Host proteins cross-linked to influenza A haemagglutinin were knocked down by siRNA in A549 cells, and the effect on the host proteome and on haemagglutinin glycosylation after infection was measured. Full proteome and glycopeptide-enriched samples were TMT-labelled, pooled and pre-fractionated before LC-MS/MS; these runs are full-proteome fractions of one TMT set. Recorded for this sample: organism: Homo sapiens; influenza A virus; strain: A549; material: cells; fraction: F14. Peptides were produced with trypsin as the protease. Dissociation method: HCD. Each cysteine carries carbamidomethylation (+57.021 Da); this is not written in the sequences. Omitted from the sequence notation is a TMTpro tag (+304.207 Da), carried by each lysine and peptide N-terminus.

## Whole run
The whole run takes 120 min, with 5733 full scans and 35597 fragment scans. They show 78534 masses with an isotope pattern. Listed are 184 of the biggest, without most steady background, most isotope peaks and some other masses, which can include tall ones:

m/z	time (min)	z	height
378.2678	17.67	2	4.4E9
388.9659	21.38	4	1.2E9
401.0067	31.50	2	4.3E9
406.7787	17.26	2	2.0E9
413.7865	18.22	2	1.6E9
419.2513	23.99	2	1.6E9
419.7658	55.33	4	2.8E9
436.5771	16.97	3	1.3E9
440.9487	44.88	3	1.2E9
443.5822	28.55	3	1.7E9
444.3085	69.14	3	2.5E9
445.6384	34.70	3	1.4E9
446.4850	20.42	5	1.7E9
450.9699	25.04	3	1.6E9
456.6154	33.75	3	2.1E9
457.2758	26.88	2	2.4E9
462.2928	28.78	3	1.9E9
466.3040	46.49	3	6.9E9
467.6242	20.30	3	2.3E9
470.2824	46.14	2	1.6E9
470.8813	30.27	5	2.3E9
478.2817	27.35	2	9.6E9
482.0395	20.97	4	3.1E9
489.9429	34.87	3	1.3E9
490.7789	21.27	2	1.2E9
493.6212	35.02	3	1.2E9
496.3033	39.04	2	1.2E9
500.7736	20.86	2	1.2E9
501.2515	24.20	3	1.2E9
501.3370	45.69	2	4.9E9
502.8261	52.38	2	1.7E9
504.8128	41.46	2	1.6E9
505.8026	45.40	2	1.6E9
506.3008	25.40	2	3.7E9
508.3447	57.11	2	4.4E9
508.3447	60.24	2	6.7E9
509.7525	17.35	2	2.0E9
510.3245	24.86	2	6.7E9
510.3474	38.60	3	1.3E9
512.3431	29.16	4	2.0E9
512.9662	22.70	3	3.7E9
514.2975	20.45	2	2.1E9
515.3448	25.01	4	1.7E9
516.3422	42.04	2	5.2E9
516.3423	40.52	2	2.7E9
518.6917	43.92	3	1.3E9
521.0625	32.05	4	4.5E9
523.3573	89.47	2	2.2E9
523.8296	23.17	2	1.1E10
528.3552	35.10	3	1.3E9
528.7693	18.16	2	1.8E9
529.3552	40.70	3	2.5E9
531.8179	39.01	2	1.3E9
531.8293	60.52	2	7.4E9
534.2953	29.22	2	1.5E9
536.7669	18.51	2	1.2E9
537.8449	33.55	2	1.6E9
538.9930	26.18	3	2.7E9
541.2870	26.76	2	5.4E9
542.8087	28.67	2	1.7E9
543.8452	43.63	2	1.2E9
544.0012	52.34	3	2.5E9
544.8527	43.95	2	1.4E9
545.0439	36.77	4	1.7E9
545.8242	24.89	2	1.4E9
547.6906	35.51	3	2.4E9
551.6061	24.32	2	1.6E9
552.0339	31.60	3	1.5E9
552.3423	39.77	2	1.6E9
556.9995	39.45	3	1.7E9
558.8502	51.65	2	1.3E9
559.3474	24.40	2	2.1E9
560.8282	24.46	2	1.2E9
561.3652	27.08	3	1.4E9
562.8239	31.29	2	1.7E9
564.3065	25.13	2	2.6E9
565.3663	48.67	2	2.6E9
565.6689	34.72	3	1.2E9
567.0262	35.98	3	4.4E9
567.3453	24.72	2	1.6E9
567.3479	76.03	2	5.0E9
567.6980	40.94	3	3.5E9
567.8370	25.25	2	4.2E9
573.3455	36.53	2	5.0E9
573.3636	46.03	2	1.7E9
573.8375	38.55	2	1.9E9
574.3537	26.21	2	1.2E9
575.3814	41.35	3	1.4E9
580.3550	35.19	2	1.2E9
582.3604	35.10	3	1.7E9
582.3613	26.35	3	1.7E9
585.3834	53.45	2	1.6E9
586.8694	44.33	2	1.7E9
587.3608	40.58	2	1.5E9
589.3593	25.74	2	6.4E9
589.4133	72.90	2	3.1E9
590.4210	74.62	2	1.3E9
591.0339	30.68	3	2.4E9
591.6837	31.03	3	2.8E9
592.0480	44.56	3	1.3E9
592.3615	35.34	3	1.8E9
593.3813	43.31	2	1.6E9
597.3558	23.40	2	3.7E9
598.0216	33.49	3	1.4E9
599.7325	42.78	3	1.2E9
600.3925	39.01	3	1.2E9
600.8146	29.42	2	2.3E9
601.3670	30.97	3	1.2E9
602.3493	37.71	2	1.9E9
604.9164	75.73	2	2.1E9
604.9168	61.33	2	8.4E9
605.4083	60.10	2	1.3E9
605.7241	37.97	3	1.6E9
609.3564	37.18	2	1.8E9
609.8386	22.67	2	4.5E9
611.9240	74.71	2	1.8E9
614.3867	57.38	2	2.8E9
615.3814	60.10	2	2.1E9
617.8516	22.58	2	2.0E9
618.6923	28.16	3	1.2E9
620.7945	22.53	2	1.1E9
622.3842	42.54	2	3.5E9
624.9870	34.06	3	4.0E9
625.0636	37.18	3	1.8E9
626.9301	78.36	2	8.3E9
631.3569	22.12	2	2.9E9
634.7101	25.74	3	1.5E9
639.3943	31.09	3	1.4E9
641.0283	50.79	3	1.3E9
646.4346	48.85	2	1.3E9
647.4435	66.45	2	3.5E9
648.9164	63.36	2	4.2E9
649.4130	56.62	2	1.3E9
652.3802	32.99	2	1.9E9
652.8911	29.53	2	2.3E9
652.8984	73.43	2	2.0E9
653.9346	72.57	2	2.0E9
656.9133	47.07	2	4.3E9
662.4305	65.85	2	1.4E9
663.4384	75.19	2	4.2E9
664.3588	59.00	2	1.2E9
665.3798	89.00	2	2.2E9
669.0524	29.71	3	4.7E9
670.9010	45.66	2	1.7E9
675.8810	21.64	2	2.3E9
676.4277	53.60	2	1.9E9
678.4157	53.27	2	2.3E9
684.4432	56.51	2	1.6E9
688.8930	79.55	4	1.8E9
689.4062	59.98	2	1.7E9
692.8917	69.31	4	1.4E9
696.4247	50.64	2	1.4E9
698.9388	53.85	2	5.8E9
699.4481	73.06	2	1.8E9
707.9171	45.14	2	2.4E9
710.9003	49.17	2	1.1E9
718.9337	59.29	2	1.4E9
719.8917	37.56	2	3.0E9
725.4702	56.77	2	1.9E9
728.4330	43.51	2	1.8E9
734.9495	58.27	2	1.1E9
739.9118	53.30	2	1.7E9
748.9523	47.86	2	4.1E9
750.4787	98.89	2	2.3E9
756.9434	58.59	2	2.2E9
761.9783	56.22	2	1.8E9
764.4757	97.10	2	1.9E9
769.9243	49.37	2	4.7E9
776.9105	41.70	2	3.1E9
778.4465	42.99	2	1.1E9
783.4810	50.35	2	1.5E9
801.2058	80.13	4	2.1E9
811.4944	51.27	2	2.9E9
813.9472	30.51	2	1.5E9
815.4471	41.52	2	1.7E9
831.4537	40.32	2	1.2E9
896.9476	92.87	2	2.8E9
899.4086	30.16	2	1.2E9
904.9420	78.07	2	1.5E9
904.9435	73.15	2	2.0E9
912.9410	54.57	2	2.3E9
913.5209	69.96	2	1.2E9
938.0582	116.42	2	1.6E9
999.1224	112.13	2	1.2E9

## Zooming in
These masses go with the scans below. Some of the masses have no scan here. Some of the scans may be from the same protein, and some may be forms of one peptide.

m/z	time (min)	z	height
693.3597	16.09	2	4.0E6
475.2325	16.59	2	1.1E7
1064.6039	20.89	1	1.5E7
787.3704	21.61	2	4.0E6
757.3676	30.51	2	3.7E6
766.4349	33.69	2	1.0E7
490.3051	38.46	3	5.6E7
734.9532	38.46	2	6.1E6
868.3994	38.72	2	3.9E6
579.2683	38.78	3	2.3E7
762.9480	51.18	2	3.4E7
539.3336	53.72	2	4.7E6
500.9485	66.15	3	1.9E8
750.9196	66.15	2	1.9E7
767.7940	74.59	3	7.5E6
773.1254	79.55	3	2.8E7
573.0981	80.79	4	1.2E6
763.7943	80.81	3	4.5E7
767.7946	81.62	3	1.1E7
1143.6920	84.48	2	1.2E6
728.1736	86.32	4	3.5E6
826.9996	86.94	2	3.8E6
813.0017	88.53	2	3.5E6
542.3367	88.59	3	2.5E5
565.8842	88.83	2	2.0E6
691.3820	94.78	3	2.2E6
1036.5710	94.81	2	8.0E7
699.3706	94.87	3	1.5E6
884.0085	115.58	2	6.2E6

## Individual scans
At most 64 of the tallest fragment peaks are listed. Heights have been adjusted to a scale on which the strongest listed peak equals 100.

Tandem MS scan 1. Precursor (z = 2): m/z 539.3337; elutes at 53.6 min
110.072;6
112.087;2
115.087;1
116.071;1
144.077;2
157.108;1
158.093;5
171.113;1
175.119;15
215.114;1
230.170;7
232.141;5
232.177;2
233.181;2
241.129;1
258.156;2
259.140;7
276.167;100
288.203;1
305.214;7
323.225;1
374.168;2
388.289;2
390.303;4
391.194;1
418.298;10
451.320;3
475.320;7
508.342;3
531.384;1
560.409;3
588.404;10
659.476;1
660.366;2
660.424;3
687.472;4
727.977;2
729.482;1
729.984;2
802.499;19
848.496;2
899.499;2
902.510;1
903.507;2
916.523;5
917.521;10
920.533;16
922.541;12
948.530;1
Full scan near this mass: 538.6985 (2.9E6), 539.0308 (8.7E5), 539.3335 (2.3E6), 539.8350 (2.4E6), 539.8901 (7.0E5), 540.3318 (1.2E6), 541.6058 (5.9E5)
Putative IDs: {"LGLVDTR": "99%"}
Peak annotations:
- 175.12: y1
- 276.17: y2
- 391.19: y3
- 660.37: y6
- 418.30: b1
- 475.32: b2
- 588.40: b3
- 687.47: b4
- 802.50: b5
- 157.11: y1-H2O
- 158.09: y1-NH3
- 258.16: y2-H2O
- 259.14: y2-NH3
- 374.17: y3-NH3
- 390.30: a1
- 560.41: a3
- 659.48: a4
- 171.11: int(GL)
- 112.09: Imm-R-NH3
- 305.21: whole tag

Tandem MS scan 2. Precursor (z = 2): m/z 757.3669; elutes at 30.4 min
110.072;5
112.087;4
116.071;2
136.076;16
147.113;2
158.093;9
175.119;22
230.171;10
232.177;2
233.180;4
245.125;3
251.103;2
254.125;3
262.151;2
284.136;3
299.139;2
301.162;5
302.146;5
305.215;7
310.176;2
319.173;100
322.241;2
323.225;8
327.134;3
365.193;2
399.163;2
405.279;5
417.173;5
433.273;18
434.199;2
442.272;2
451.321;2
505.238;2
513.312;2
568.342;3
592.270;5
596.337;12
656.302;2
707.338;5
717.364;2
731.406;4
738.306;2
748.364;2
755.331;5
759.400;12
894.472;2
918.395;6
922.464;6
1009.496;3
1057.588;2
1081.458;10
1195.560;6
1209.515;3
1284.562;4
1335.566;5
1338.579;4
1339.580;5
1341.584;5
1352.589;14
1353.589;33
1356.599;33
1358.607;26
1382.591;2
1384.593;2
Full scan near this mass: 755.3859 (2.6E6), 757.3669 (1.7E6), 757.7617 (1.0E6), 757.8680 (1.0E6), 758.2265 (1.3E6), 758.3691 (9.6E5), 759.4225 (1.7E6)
Putative IDs: {"QYYYSADGSR": "99%"}
Peak annotations:
- 175.12: y1
- 262.15: y2
- 319.17: y3
- 434.20: y4
- 505.24: y5
- 592.27: y6
- 755.33: y7
- 918.40: y8
- 1081.46: y9
- 433.27: b1
- 596.34: b2
- 759.40: b3
- 922.46: b4
- 1009.50: b5
- 1195.56: b7
- 158.09: y1-NH3
- 245.13: y2-NH3
- 301.16: y3-H2O
- 302.15: y3-NH3
- 417.17: y4-NH3
- 738.31: y7-NH3
- 405.28: a1
- 568.34: a2
- 731.41: a3
- 894.47: a4
- 748.36: parent-H2O^2+
- 251.10: int(YS)
- 299.14: int(YY-CO)
- 327.13: int(YY)
- 112.09: Imm-R-NH3
- 136.08: Imm-Y
- 305.22: whole tag

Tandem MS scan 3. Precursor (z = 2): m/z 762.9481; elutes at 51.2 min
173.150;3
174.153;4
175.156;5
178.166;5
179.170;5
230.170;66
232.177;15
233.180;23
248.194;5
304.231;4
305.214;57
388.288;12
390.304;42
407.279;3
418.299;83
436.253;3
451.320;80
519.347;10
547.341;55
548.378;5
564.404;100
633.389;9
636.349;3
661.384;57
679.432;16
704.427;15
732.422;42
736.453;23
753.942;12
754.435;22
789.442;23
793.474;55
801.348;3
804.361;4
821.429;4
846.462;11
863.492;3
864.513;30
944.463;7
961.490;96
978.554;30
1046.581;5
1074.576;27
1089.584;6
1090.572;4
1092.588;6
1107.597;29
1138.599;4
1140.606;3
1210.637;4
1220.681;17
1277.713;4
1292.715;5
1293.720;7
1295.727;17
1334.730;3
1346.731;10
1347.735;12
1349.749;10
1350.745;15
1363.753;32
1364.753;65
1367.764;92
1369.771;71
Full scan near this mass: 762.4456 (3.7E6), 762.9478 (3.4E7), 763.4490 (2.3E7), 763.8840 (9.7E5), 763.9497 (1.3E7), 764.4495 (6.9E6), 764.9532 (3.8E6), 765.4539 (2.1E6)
Putative IDs: {"LENAGGDLK": "99%"}
Peak annotations:
- 451.32: y1
- 564.40: y2
- 679.43: y3
- 736.45: y4
- 793.47: y5
- 864.51: y6
- 978.55: y7
- 1107.60: y8
- 418.30: b1
- 547.34: b2
- 661.38: b3
- 732.42: b4
- 789.44: b5
- 846.46: b6
- 961.49: b7
- 1074.58: b8
- 1089.58: y8-H2O
- 1090.57: y8-NH3
- 944.46: b7-NH3
- 390.30: a1
- 519.35: a2
- 633.39: a3
- 704.43: a4
- 1046.58: a8
- 753.94: parent-H2O^2+
- 754.44: parent-NH3^2+
- 305.21: whole tag

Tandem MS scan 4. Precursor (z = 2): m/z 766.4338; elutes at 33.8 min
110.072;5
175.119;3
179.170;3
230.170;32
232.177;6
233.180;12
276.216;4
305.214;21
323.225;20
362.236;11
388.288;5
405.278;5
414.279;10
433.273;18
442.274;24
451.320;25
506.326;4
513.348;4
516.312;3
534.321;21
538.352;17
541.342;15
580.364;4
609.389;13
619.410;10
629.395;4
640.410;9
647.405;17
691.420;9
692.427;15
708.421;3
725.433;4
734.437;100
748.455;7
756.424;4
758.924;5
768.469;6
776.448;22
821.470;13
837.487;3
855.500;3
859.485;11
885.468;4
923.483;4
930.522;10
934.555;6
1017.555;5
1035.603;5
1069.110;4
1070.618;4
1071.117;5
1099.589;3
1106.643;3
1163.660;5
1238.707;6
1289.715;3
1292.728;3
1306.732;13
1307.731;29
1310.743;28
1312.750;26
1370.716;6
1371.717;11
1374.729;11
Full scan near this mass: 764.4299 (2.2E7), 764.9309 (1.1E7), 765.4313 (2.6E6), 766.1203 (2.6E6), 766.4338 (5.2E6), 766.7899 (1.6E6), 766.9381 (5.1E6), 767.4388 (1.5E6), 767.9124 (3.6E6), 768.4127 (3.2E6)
Putative IDs: {"GATIEM(+15.99)ASK": "99%"}
Peak annotations:
- 451.32: y1
- 538.35: y2
- 609.39: y3
- 756.42: y4
- 885.47: y5
- 362.24: b1
- 433.27: b2
- 534.32: b3
- 647.41: b4
- 776.45: b5
- 923.48: b6
- 692.43: y4-CH4SO
- 821.47: y5-CH4SO
- 934.56: y6-CH4SO
- 1035.60: y7-CH4SO
- 1106.64: y8-CH4SO
- 516.31: b3-H2O
- 629.40: b4-H2O
- 859.49: b6-CH4SO
- 930.52: b7-CH4SO
- 1017.56: b8-CH4SO
- 405.28: a2
- 506.33: a3
- 619.41: a4
- 748.46: a5
- 734.44: parent-CH4SO^2+
- 305.21: whole tag

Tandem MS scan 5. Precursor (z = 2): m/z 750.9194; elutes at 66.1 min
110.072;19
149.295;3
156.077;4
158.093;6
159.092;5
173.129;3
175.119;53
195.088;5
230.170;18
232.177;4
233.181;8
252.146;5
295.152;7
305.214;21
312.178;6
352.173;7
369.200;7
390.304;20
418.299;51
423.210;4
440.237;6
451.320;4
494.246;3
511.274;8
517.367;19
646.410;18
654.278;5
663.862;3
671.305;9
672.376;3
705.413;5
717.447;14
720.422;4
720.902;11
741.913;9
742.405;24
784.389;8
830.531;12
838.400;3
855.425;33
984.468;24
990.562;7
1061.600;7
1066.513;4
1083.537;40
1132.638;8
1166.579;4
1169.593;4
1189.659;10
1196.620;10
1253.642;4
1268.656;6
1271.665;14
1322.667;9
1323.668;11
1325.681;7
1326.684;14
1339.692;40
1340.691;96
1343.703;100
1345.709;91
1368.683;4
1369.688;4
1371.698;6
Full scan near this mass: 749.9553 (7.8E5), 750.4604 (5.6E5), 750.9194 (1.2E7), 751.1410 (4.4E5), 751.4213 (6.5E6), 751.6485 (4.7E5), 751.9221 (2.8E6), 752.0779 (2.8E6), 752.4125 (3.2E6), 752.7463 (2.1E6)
Putative IDs: {"LVEALCAAGHR": "99%"}
Peak annotations:
- 175.12: y1
- 312.18: y2
- 369.20: y3
- 440.24: y4
- 511.27: y5
- 671.31: y6
- 784.39: y7
- 855.43: y8
- 984.47: y9
- 1083.54: y10
- 418.30: b1
- 517.37: b2
- 646.41: b3
- 717.45: b4
- 830.53: b5
- 990.56: b6
- 1061.60: b7
- 1132.64: b8
- 1189.66: b9
- 663.86: b10^2+
- 158.09: y1-NH3
- 295.15: y2-NH3
- 352.17: y3-NH3
- 423.21: y4-NH3
- 494.25: y5-NH3
- 654.28: y6-NH3
- 838.40: y8-NH3
- 1066.51: y10-NH3
- 390.30: a1
- 741.91: parent-H2O^2+
- 742.41: parent-NH3^2+
- 195.09: int(GH)
- 110.07: Imm-H
- 305.21: whole tag

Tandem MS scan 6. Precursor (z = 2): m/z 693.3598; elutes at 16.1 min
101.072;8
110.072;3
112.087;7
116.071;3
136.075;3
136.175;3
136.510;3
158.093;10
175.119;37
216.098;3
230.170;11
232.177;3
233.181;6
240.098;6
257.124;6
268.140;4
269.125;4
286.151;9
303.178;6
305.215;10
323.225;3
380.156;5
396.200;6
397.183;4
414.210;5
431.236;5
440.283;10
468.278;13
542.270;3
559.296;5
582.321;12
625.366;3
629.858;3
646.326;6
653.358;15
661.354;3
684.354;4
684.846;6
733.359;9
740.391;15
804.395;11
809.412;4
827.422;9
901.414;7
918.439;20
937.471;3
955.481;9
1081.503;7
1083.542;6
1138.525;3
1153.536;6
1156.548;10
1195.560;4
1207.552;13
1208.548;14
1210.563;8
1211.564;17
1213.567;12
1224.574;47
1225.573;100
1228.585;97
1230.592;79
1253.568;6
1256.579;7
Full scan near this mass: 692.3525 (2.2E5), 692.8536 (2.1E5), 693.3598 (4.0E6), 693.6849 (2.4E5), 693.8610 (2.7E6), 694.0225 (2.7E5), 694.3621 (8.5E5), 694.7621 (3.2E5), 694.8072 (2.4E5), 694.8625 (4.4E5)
Putative IDs: {"YNASSQQQR": "99%"}
Peak annotations:
- 175.12: y1
- 303.18: y2
- 431.24: y3
- 559.30: y4
- 646.33: y5
- 733.36: y6
- 804.40: y7
- 918.44: y8
- 468.28: b1
- 582.32: b2
- 653.36: b3
- 740.39: b4
- 827.42: b5
- 955.48: b6
- 1083.54: b7
- 158.09: y1-NH3
- 286.15: y2-NH3
- 414.21: y3-NH3
- 542.27: y4-NH3
- 901.41: y8-NH3
- 809.41: b5-H2O
- 937.47: b6-H2O
- 440.28: a1
- 625.37: a3
- 684.35: parent-H2O^2+
- 684.85: parent-NH3^2+
- 101.07: Imm-Q
- 112.09: Imm-R-NH3
- 136.08: Imm-Y
- 305.22: whole tag

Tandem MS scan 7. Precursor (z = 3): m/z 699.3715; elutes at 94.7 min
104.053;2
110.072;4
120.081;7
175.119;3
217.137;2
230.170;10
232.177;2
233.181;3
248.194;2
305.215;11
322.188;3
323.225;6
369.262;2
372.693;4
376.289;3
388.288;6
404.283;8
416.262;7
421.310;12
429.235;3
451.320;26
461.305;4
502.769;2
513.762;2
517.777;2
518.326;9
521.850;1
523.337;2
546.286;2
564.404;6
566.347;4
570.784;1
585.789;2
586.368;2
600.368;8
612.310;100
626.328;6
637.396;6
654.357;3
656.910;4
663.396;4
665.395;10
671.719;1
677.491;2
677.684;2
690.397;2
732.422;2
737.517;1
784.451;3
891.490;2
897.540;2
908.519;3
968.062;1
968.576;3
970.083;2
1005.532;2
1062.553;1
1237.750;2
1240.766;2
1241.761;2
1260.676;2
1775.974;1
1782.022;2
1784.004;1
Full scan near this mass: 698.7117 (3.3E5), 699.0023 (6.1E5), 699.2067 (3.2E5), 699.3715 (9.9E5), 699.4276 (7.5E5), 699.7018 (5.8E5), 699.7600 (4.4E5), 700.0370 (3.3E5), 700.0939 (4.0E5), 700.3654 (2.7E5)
Putative IDs: unassigned

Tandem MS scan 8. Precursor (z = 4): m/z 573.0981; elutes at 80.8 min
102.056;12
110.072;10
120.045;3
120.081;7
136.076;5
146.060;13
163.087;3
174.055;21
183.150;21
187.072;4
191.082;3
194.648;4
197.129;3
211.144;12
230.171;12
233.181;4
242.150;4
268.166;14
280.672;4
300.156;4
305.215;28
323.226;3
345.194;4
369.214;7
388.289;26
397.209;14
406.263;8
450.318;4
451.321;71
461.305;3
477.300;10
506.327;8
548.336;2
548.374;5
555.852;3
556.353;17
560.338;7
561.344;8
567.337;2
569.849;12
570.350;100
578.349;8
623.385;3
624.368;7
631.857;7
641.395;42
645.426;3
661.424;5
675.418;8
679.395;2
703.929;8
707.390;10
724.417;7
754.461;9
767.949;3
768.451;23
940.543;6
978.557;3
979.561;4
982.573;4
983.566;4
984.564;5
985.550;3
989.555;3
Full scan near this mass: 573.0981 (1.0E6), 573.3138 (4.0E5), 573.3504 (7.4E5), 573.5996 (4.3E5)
Putative IDs: {"TATEKPLGELW(+3.99)K": "90%"}
Peak annotations:
- 451.32: y1
- 641.40: y2
- 940.54: y5
- 406.26: b1
- 477.30: b2
- 578.35: b3
- 707.39: b4
- 570.35: b5^2+
- 675.42: b7^2+
- 703.93: b8^2+
- 768.45: b9^2+
- 623.39: y2-H2O
- 624.37: y2-NH3
- 560.34: b3-H2O
- 561.34: b5-H2O^2+
- 679.40: a4
- 183.15: int(PL-CO)
- 187.07: int(GE)
- 211.14: int(PL)
- 268.17: int(PLG)
- 300.16: int(LGE)
- 397.21: int(PLGE)
- 102.06: Imm-E
- 305.22: whole tag

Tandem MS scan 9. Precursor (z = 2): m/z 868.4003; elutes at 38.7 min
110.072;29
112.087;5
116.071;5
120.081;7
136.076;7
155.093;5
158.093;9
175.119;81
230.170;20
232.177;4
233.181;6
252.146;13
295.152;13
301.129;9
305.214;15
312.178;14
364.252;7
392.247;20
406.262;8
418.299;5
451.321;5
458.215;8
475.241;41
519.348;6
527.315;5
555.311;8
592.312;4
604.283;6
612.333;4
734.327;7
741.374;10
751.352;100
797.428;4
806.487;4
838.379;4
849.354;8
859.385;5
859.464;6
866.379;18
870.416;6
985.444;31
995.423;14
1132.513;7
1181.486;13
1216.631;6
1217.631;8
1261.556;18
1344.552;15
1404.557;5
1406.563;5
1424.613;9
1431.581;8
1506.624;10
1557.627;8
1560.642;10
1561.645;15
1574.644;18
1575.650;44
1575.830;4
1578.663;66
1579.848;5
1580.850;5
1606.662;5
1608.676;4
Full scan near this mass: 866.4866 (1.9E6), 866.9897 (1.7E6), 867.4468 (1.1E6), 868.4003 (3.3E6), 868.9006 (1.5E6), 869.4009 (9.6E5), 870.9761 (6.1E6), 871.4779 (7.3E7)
Putative IDs: {"SYGEEDFEYHR": "99%"}
Peak annotations:
- 175.12: y1
- 312.18: y2
- 475.24: y3
- 604.28: y4
- 751.35: y5
- 866.38: y6
- 995.42: y7
- 1181.49: y9
- 1344.55: y10
- 392.25: b1
- 555.31: b2
- 612.33: b3
- 741.37: b4
- 870.42: b5
- 985.44: b6
- 1132.51: b7
- 1261.56: b8
- 1424.61: b9
- 158.09: y1-NH3
- 295.15: y2-NH3
- 458.22: y3-NH3
- 734.33: y5-NH3
- 849.35: y6-NH3
- 364.25: a1
- 527.32: a2
- 859.39: parent-H2O^2+
- 301.13: int(YH)
- 110.07: Imm-H
- 112.09: Imm-R-NH3
- 120.08: Imm-F
- 136.08: Imm-Y
- 305.21: whole tag

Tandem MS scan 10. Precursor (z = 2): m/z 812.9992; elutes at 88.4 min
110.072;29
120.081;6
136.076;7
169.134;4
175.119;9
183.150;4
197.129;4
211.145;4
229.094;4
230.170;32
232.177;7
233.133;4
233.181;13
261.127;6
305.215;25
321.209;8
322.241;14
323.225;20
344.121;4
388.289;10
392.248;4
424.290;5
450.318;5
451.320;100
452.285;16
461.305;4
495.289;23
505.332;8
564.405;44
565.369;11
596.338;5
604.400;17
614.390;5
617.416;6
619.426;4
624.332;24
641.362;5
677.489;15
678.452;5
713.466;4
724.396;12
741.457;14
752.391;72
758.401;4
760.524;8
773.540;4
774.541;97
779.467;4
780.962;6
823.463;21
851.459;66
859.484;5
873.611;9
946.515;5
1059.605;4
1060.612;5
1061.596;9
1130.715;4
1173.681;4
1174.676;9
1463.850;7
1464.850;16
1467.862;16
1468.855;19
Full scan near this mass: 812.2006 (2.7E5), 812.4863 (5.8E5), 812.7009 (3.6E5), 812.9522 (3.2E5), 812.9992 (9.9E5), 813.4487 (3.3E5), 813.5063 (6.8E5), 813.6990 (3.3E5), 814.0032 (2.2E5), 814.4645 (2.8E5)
Putative IDs: {"W(+3.99)EQVPLIK": "90%"}
Peak annotations:
- 451.32: y1
- 564.41: y2
- 677.49: y3
- 774.54: y4
- 873.61: y5
- 1130.72: y7
- 495.29: b1
- 624.33: b2
- 752.39: b3
- 851.46: b4
- 1061.60: b6
- 1174.68: b7
- 596.34: a2
- 724.40: a3
- 823.46: a4
- 169.13: int(VP-CO)
- 183.15: int(PL-CO)
- 197.13: int(VP)
- 211.15: int(PL)
- 305.22: whole tag

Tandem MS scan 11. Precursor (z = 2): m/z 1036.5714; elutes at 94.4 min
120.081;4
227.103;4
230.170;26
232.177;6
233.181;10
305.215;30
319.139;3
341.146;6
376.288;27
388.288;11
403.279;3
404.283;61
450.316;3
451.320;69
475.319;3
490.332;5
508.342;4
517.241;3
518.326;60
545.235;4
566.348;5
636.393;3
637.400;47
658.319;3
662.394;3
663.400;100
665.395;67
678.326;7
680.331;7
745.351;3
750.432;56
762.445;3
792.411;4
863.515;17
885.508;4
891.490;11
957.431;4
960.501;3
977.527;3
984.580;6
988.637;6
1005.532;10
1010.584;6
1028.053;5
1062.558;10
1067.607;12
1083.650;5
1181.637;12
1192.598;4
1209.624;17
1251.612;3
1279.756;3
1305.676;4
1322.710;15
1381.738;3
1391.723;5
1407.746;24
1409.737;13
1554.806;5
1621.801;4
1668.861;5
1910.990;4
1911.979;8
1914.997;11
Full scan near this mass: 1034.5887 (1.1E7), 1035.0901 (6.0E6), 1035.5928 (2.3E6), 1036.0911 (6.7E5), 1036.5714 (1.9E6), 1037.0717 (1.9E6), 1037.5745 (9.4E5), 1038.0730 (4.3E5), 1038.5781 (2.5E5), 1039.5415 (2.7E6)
Putative IDs: {"VNFPENGFLSPDK": "99%"}
Peak annotations:
- 451.32: y1
- 566.35: y2
- 663.40: y3
- 750.43: y4
- 863.52: y5
- 1010.58: y6
- 1067.61: y7
- 1407.75: y10
- 1554.81: y11
- 1668.86: y12
- 404.28: b1
- 518.33: b2
- 665.40: b3
- 762.45: b4
- 891.49: b5
- 1005.53: b6
- 1062.56: b7
- 1209.62: b8
- 1322.71: b9
- 1409.74: b10
- 1192.60: b8-NH3
- 1305.68: b9-NH3
- 1391.72: b10-H2O
- 376.29: a1
- 490.33: a2
- 637.40: a3
- 1381.74: a10
- 1028.05: parent-NH3^2+
- 227.10: int(PE)
- 319.14: int(NGF)
- 341.15: int(PEN)
- 545.24: int(PENGF)
- 658.32: int(PENGFL)
- 120.08: Imm-F
- 305.22: whole tag

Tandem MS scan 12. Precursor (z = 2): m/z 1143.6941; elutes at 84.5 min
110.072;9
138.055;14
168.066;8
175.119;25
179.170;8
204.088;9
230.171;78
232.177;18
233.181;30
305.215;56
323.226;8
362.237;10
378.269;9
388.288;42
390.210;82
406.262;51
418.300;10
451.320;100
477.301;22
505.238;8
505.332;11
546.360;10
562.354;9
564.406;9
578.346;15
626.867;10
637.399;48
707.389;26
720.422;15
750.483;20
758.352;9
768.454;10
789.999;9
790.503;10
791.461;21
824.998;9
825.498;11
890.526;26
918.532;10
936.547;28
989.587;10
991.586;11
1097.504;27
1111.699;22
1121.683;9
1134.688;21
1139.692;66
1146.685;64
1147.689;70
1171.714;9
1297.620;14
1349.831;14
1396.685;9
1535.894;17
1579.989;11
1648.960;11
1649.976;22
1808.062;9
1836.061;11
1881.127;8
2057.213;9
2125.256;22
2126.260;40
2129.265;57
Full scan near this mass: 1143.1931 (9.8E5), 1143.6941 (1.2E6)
Putative IDs: {"TATEKPLGELWK isolated at M+1": "99%"}
Peak annotations:
- 451.32: y1
- 637.40: y2
- 750.48: y3
- 936.55: y5
- 1146.69: y7
- 790.00: y8^2+
- 406.26: b1
- 477.30: b2
- 578.35: b3
- 707.39: b4
- 1139.69: b5
- 1349.83: b7
- 1535.89: b9
- 768.45: b9^2+
- 825.00: b10^2+
- 918.53: y5-H2O
- 1121.68: b5-H2O
- 378.27: a1
- 1111.70: a5
- 305.22: whole tag
- 790.50: y8^2+ iso1
- 825.50: b10^2+ iso1
- 1147.69: y7 iso1

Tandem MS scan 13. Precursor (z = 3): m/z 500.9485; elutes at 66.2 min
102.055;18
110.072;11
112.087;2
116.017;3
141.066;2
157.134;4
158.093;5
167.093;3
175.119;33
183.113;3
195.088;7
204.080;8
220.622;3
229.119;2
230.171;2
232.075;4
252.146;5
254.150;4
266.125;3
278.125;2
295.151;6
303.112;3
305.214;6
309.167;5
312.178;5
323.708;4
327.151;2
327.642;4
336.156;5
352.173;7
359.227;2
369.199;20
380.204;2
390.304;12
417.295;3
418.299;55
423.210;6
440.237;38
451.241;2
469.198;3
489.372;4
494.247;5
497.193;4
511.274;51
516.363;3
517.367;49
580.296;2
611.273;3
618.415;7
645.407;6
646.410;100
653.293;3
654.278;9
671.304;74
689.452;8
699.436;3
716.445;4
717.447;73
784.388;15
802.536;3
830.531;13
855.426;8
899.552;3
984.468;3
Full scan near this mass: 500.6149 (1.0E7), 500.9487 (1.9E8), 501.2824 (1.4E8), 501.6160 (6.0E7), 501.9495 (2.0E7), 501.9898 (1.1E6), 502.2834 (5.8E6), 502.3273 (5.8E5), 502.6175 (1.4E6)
Same neutral mass as scan 5, at another charge and at about the same time. Recurring here: scan 5's y2, y3, y4, y5, y6, y7, y8 and y9.
Putative IDs: {"LVEALCAAGHR": "99%"}
Peak annotations:
- 175.12: y1
- 312.18: y2
- 369.20: y3
- 440.24: y4
- 220.62: y4^2+
- 511.27: y5
- 671.30: y6
- 336.16: y6^2+
- 784.39: y7
- 855.43: y8
- 984.47: y9
- 418.30: b1
- 517.37: b2
- 646.41: b3
- 717.45: b4
- 830.53: b5
- 158.09: y1-NH3
- 295.15: y2-NH3
- 352.17: y3-NH3
- 423.21: y4-NH3
- 494.25: y5-NH3
- 654.28: y6-NH3
- 327.64: y6-NH3^2+
- 699.44: b4-H2O
- 390.30: a1
- 489.37: a2
- 618.42: a3
- 689.45: a4
- 802.54: a5
- 167.09: int(GH-CO)
- 195.09: int(GH)
- 204.08: int(CA-CO)
- 229.12: int(VE)
- 232.08: int(CA)
- 266.13: int(AGH)
- 303.11: int(CAA)
- 102.06: Imm-E
- 110.07: Imm-H
- 112.09: Imm-R-NH3
- 305.21: whole tag

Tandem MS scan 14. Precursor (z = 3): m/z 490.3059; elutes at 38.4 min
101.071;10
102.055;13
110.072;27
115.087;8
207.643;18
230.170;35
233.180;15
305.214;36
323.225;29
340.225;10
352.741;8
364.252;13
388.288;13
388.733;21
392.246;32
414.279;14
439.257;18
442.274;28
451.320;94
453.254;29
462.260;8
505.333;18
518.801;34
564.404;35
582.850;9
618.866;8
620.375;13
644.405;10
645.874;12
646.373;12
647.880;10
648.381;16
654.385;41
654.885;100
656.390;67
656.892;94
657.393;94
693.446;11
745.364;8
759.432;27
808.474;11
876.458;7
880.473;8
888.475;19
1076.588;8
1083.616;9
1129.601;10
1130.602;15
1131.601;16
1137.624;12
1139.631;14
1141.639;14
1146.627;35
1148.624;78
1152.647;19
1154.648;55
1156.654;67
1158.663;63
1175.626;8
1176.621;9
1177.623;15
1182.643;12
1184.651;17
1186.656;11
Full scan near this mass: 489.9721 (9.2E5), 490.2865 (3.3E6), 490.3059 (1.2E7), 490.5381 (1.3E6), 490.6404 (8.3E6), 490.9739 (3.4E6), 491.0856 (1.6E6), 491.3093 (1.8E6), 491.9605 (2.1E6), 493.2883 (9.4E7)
Putative IDs: {"SIRDEIK": "99%"}
Peak annotations:
- 451.32: y1
- 564.40: y2
- 693.45: y3
- 808.47: y4
- 392.25: b1
- 505.33: b2
- 388.73: b4^2+
- 453.25: b5^2+
- 644.41: b3-NH3
- 759.43: b4-NH3
- 888.48: b5-NH3
- 364.25: a1
- 102.06: Imm-E
- 305.21: whole tag

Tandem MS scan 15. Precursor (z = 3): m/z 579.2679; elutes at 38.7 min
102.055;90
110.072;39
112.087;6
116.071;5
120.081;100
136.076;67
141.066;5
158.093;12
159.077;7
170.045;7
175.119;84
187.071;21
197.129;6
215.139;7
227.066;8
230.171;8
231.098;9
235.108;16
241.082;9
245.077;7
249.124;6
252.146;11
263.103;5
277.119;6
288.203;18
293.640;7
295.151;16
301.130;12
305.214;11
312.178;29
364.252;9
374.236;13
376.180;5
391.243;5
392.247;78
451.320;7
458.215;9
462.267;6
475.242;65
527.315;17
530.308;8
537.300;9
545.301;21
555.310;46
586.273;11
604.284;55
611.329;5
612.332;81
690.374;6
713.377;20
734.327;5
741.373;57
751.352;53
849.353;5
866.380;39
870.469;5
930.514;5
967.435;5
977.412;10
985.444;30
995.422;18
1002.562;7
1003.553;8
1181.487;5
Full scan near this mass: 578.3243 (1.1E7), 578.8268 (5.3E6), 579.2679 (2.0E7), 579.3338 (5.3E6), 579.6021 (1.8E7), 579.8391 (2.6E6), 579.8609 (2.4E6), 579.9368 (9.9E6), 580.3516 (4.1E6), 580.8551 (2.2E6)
The same neutral mass as scan 9, at another charge and at about the same time. Recurring here: that scan's y1, y2, y3, y4, y5, y6, y7 and y9.
Putative IDs: {"SYGEEDFEYHR": "99%"}
Peak annotations:
- 175.12: y1
- 312.18: y2
- 475.24: y3
- 604.28: y4
- 751.35: y5
- 376.18: y5^2+
- 866.38: y6
- 995.42: y7
- 1181.49: y9
- 392.25: b1
- 555.31: b2
- 612.33: b3
- 741.37: b4
- 985.44: b6
- 158.09: y1-NH3
- 295.15: y2-NH3
- 458.22: y3-NH3
- 586.27: y4-H2O
- 293.64: y4-H2O^2+
- 734.33: y5-NH3
- 849.35: y6-NH3
- 977.41: y7-H2O
- 537.30: b2-H2O
- 967.44: b6-H2O
- 364.25: a1
- 527.32: a2
- 713.38: a4
- 159.08: int(GE-CO)
- 187.07: int(GE)
- 227.07: int(ED-H2O)
- 235.11: int(DF-CO)
- 245.08: int(ED)
- 249.12: int(FE-CO)
- 263.10: int(DF)
- 277.12: int(FE)
- 301.13: int(YH)
- 102.06: Imm-E
- 110.07: Imm-H
- 112.09: Imm-R-NH3
- 120.08: Imm-F
- 136.08: Imm-Y
- 305.21: whole tag

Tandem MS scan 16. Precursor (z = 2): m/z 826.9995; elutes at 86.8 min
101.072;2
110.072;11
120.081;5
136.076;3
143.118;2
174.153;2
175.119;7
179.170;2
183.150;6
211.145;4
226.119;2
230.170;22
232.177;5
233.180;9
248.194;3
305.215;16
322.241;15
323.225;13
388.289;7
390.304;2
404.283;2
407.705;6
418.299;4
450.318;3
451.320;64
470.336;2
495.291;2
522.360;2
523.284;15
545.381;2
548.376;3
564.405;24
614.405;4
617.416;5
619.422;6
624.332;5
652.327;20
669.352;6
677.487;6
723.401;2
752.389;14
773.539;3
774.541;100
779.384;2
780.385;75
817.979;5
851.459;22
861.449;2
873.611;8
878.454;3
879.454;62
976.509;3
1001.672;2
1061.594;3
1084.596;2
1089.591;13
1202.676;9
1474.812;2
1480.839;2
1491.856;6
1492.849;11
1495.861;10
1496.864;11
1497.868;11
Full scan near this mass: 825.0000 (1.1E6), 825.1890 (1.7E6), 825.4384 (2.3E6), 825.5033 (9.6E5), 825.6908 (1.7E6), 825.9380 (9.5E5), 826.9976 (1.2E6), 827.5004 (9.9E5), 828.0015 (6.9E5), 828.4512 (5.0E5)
Relative to scan 10, this peptide measures about 28.00 Da heavier. The peaks in common include scan 10's y1, y2, y3, y4 and y5. Moved by the same mass: that scan's b1 to 523.28, b2 to 652.33, b3 to 780.39, b4 to 879.45, b6 to 1089.59.
Putative IDs: {"W(+31.99)EQVPLIK": "90%"}
Peak annotations:
- 451.32: y1
- 564.41: y2
- 677.49: y3
- 774.54: y4
- 873.61: y5
- 1001.67: y6
- 523.28: b1
- 652.33: b2
- 780.39: b3
- 879.45: b4
- 976.51: b5
- 1089.59: b6
- 1202.68: b7
- 861.45: b4-H2O
- 495.29: a1
- 624.33: a2
- 752.39: a3
- 851.46: a4
- 1061.59: a6
- 183.15: int(PL-CO)
- 211.15: int(PL)
- 101.07: Imm-Q
- 305.22: whole tag

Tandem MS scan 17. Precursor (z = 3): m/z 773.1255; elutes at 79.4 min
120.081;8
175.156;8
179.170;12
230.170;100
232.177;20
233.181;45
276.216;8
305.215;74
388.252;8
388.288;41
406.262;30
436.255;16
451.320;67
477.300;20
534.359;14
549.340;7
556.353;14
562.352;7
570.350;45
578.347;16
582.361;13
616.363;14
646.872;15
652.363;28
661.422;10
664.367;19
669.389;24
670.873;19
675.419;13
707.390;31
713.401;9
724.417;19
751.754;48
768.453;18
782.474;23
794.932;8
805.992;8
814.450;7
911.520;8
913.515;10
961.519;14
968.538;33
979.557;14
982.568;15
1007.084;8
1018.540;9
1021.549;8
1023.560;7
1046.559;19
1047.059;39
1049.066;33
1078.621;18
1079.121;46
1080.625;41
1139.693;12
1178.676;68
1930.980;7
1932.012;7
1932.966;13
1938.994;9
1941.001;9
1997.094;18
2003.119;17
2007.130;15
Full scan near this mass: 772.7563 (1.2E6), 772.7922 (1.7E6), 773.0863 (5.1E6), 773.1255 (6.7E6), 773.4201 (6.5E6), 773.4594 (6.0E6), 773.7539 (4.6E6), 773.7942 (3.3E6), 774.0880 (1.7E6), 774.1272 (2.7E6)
Relative to scan 8, the neutral mass is about 27.99 Da heavier. Recurring here: that scan's b1, b2, b3, b4, b5^2+, b7^2+, b9^2+ and y1. Shifted by that mass: scan 8's y2 to 669.39, y5 to 968.54.
Putative IDs: {"TATEKPLGELW(+31.99)K": "90%"}
Peak annotations:
- 451.32: y1
- 669.39: y2
- 782.47: y3
- 911.52: y4
- 968.54: y5
- 1178.68: y7
- 805.99: y8^2+
- 406.26: b1
- 477.30: b2
- 578.35: b3
- 707.39: b4
- 1139.69: b5
- 570.35: b5^2+
- 675.42: b7^2+
- 768.45: b9^2+
- 652.36: y2-NH3
- 305.22: whole tag

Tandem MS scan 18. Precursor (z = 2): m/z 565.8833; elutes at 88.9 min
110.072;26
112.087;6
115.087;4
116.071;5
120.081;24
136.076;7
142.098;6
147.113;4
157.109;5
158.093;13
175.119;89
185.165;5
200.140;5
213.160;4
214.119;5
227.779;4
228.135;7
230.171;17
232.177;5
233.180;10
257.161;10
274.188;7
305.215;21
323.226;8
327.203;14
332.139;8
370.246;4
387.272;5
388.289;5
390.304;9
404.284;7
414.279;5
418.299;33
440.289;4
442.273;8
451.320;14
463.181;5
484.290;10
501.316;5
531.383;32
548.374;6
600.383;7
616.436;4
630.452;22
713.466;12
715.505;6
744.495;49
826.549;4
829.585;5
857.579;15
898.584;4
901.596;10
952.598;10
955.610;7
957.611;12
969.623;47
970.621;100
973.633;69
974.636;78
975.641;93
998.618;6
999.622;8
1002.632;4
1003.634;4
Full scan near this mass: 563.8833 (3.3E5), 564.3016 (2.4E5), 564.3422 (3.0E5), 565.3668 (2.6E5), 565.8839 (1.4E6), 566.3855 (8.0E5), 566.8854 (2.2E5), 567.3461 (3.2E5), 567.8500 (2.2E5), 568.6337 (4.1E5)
Putative IDs: {"LLVNIVR": "99%"}
Peak annotations:
- 175.12: y1
- 274.19: y2
- 387.27: y3
- 501.32: y4
- 600.38: y5
- 713.47: y6
- 418.30: b1
- 531.38: b2
- 630.45: b3
- 744.50: b4
- 857.58: b5
- 157.11: y1-H2O
- 158.09: y1-NH3
- 257.16: y2-NH3
- 370.25: y3-NH3
- 484.29: y4-NH3
- 390.30: a1
- 829.59: a5
- 327.20: int(LVN)
- 440.29: int(LVNI)
- 112.09: Imm-R-NH3
- 305.22: whole tag

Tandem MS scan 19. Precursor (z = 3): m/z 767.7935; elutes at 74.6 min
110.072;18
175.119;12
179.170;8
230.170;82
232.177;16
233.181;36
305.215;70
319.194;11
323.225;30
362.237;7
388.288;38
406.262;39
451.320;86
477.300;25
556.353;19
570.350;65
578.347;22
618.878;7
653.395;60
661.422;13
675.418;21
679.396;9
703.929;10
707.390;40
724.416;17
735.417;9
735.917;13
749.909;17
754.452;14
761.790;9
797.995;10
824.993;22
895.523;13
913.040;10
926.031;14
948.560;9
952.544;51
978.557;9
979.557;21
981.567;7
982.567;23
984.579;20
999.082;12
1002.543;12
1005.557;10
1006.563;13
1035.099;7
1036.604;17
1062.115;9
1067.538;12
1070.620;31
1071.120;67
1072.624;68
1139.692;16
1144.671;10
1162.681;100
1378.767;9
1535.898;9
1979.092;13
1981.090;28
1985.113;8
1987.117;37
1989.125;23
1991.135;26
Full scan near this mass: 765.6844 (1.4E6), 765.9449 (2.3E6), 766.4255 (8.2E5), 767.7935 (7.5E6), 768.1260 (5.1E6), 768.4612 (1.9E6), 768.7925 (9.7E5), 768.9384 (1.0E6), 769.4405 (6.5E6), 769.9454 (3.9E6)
Against scan 8, this peptide measures about 12.00 Da heavier. Shared peaks include scan 8's b1, b2, b3, b4, b5^2+, b7^2+, b8^2+ and y1. Shifted by that mass: that scan's y2 to 653.40, y5 to 952.54.
Putative IDs: {"TATEKPLGELW(+15.99)K": "90%"}
Peak annotations:
- 451.32: y1
- 653.40: y2
- 895.52: y4
- 952.54: y5
- 1162.68: y7
- 798.00: y8^2+
- 913.04: y10^2+
- 948.56: y11^2+
- 406.26: b1
- 477.30: b2
- 578.35: b3
- 707.39: b4
- 1139.69: b5
- 570.35: b5^2+
- 618.88: b6^2+
- 675.42: b7^2+
- 703.93: b8^2+
- 1535.90: b9
- 824.99: b10^2+
- 926.03: b11^2+
- 1144.67: y7-H2O
- 679.40: a4
- 761.79: parent-H2O^3+
- 305.22: whole tag

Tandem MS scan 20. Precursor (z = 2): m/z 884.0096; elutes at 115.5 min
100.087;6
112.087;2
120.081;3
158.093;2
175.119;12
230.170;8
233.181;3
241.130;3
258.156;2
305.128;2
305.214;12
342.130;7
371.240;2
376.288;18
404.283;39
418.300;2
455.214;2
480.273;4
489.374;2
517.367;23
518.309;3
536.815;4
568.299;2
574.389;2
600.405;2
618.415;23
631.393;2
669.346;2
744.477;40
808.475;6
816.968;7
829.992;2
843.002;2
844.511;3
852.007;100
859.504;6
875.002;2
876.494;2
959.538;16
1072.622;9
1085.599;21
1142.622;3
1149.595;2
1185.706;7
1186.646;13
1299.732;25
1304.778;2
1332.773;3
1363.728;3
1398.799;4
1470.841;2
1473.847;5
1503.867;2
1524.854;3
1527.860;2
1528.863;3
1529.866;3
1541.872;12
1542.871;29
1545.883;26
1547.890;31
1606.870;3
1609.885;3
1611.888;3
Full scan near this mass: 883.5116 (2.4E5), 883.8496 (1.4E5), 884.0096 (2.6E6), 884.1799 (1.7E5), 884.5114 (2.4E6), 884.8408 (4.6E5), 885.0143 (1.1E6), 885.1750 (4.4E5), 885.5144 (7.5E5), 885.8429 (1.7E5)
Putative IDs: {"VITPEDLLFLM(+15.99)R": "99%"}
Peak annotations:
- 175.12: y1
- 808.48: y6
- 1149.60: y9
- 1363.73: y11
- 404.28: b1
- 517.37: b2
- 618.42: b3
- 844.51: b5
- 959.54: b6
- 1072.62: b7
- 1185.71: b8
- 1332.77: b9
- 158.09: y1-NH3
- 258.16: y2-CH4SO
- 305.13: y2-NH3
- 371.24: y3-CH4SO
- 518.31: y4-CH4SO
- 631.39: y5-CH4SO
- 744.48: y6-CH4SO
- 859.50: y7-CH4SO
- 1085.60: y9-CH4SO
- 1186.65: y10-CH4SO
- 1299.73: y11-CH4SO
- 600.41: b3-H2O
- 376.29: a1
- 489.37: a2
- 1304.78: a9
- 852.01: parent-CH4SO^2+
- 875.00: parent-H2O^2+
- 342.13: int(PED)
- 455.21: int(PEDL)
- 568.30: int(PEDLL)
- 112.09: Imm-R-NH3
- 120.08: Imm-F
- 305.21: whole tag

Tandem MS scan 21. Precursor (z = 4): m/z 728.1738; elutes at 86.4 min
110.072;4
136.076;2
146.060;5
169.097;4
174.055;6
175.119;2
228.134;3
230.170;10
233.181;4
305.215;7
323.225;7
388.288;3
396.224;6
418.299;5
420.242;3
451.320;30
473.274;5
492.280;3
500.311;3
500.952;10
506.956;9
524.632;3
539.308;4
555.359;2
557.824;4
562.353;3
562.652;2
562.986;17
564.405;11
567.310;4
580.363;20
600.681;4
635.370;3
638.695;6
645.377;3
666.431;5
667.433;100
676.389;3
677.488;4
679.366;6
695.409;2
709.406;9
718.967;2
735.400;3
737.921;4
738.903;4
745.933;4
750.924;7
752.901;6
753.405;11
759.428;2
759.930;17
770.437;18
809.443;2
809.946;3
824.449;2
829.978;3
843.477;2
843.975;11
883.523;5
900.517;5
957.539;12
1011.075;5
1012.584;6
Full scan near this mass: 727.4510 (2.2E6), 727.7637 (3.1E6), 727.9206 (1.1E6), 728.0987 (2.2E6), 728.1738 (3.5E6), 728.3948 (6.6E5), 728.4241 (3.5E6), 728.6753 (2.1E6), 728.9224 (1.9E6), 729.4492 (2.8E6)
Putative IDs: not identified

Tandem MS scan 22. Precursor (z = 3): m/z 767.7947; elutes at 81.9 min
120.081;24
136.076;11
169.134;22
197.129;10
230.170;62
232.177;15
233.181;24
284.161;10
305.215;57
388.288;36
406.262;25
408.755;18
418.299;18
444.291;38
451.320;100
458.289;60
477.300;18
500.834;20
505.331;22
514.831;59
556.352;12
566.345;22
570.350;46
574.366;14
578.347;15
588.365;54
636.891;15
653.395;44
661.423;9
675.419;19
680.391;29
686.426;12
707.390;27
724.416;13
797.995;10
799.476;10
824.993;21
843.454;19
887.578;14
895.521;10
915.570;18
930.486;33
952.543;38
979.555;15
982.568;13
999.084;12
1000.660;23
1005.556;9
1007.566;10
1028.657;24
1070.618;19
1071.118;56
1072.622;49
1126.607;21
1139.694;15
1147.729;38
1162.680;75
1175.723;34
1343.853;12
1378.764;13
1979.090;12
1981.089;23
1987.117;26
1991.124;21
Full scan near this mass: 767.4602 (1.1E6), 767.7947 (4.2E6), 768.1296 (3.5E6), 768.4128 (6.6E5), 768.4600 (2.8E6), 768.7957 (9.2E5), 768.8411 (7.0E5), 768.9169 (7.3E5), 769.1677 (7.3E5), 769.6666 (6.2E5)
Same precursor as scan 19, but 7 min later. Recurring here: scan 19's b7^2+, b10^2+, y1, y2, y4, y5, y7 and y8^2+.
Putative IDs: {"TATEKPLGELW(+15.99)K": "90%"}
Peak annotations:
- 451.32: y1
- 653.40: y2
- 895.52: y4
- 952.54: y5
- 1162.68: y7
- 798.00: y8^2+
- 406.26: b1
- 477.30: b2
- 578.35: b3
- 707.39: b4
- 1139.69: b5
- 570.35: b5^2+
- 675.42: b7^2+
- 824.99: b10^2+
- 305.22: whole tag

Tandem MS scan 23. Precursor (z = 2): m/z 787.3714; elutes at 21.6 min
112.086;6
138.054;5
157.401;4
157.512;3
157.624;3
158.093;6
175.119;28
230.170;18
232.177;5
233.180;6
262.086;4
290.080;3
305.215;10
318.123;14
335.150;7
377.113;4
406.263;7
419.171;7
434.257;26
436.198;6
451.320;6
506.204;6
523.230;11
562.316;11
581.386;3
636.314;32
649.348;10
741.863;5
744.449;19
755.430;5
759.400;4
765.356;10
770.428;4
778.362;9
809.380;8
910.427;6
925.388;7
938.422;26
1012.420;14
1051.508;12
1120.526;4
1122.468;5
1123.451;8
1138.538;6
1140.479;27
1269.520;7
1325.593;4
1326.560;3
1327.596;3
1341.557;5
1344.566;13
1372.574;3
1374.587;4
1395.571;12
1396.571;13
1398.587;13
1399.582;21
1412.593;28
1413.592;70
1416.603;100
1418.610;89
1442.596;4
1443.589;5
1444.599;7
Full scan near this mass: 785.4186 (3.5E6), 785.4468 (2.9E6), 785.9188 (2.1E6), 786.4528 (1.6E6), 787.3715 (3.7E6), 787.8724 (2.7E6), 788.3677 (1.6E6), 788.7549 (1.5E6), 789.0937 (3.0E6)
Putative IDs: {"EQSCELSTCR": "99%"}
Peak annotations:
- 175.12: y1
- 335.15: y2
- 436.20: y3
- 523.23: y4
- 636.31: y5
- 765.36: y6
- 925.39: y7
- 1012.42: y8
- 1140.48: y9
- 434.26: b1
- 562.32: b2
- 649.35: b3
- 809.38: b4
- 938.42: b5
- 1051.51: b6
- 1138.54: b7
- 158.09: y1-NH3
- 318.12: y2-NH3
- 419.17: y3-NH3
- 506.20: y4-NH3
- 1122.47: y9-H2O
- 1123.45: y9-NH3
- 1120.53: b7-H2O
- 406.26: a1
- 910.43: a5
- 778.36: parent-H2O^2+
- 377.11: int(SCE)
- 112.09: Imm-R-NH3
- 305.22: whole tag

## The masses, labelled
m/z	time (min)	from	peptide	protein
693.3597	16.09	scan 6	YNASSQQQR	ARHGAP12
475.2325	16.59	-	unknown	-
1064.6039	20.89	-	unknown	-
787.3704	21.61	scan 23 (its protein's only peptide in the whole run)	EQSCELSTCR	CEP85 (rests on one peptide)
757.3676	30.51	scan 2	QYYYSADGSR	ARHGAP12
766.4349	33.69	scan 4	GATIEM(+15.99)ASK	ARHGAP12
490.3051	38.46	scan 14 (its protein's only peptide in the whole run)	SIRDEIK	EDC4 (rests on one peptide)
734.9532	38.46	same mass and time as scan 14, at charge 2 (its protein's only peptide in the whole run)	SIRDEIK	EDC4 (rests on one peptide)
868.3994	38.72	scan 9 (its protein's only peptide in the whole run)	SYGEEDFEYHR	SLC4A2 (rests on one peptide)
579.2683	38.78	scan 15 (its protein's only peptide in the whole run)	SYGEEDFEYHR	SLC4A2 (rests on one peptide)
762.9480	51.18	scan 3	LENAGGDLK	GMPS
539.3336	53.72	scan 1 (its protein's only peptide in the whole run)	LGLVDTR	WDR73 (rests on one peptide)
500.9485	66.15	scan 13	LVEALCAAGHR	DTYMK
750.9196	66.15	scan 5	LVEALCAAGHR	DTYMK
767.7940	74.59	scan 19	TATEKPLGELW(+15.99)K	DTYMK
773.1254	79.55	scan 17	TATEKPLGELW(+31.99)K	DTYMK
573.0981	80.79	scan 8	TATEKPLGELW(+3.99)K	DTYMK
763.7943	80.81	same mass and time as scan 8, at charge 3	TATEKPLGELW(+3.99)K	DTYMK
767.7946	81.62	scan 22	TATEKPLGELW(+15.99)K	DTYMK
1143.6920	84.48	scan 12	TATEKPLGELWK isolated at M+1	DTYMK
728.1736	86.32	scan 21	unknown	-
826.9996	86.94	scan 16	W(+31.99)EQVPLIK	DTYMK
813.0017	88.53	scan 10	W(+3.99)EQVPLIK	DTYMK
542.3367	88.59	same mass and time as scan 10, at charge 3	W(+3.99)EQVPLIK	DTYMK
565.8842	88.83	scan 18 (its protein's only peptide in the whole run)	LLVNIVR	CC2D2A (rests on one peptide)
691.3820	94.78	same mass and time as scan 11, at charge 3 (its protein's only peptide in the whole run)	VNFPENGFLSPDK	DNAJA1 (rests on one peptide)
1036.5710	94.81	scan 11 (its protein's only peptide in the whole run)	VNFPENGFLSPDK	DNAJA1 (rests on one peptide)
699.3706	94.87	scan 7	unknown	-
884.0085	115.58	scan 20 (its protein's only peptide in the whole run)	VITPEDLLFLM(+15.99)R	SUPT3H (rests on one peptide)

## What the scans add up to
- Scans 2, 4 and 6: 3 peptides of Rho GTPase-activating protein 12 (ARHGAP12, Q8IWW6). These scans cover residues 374-383, 391-399 and 526-534 of its 846 residues.
- Scans 5, 8, 10, 12, 13, 16, 17, 19 and 22: 3 peptides of Thymidylate kinase (DTYMK, P23919). These scans cover residues 26-36, 77-84 and 201-212 of its 212 residues.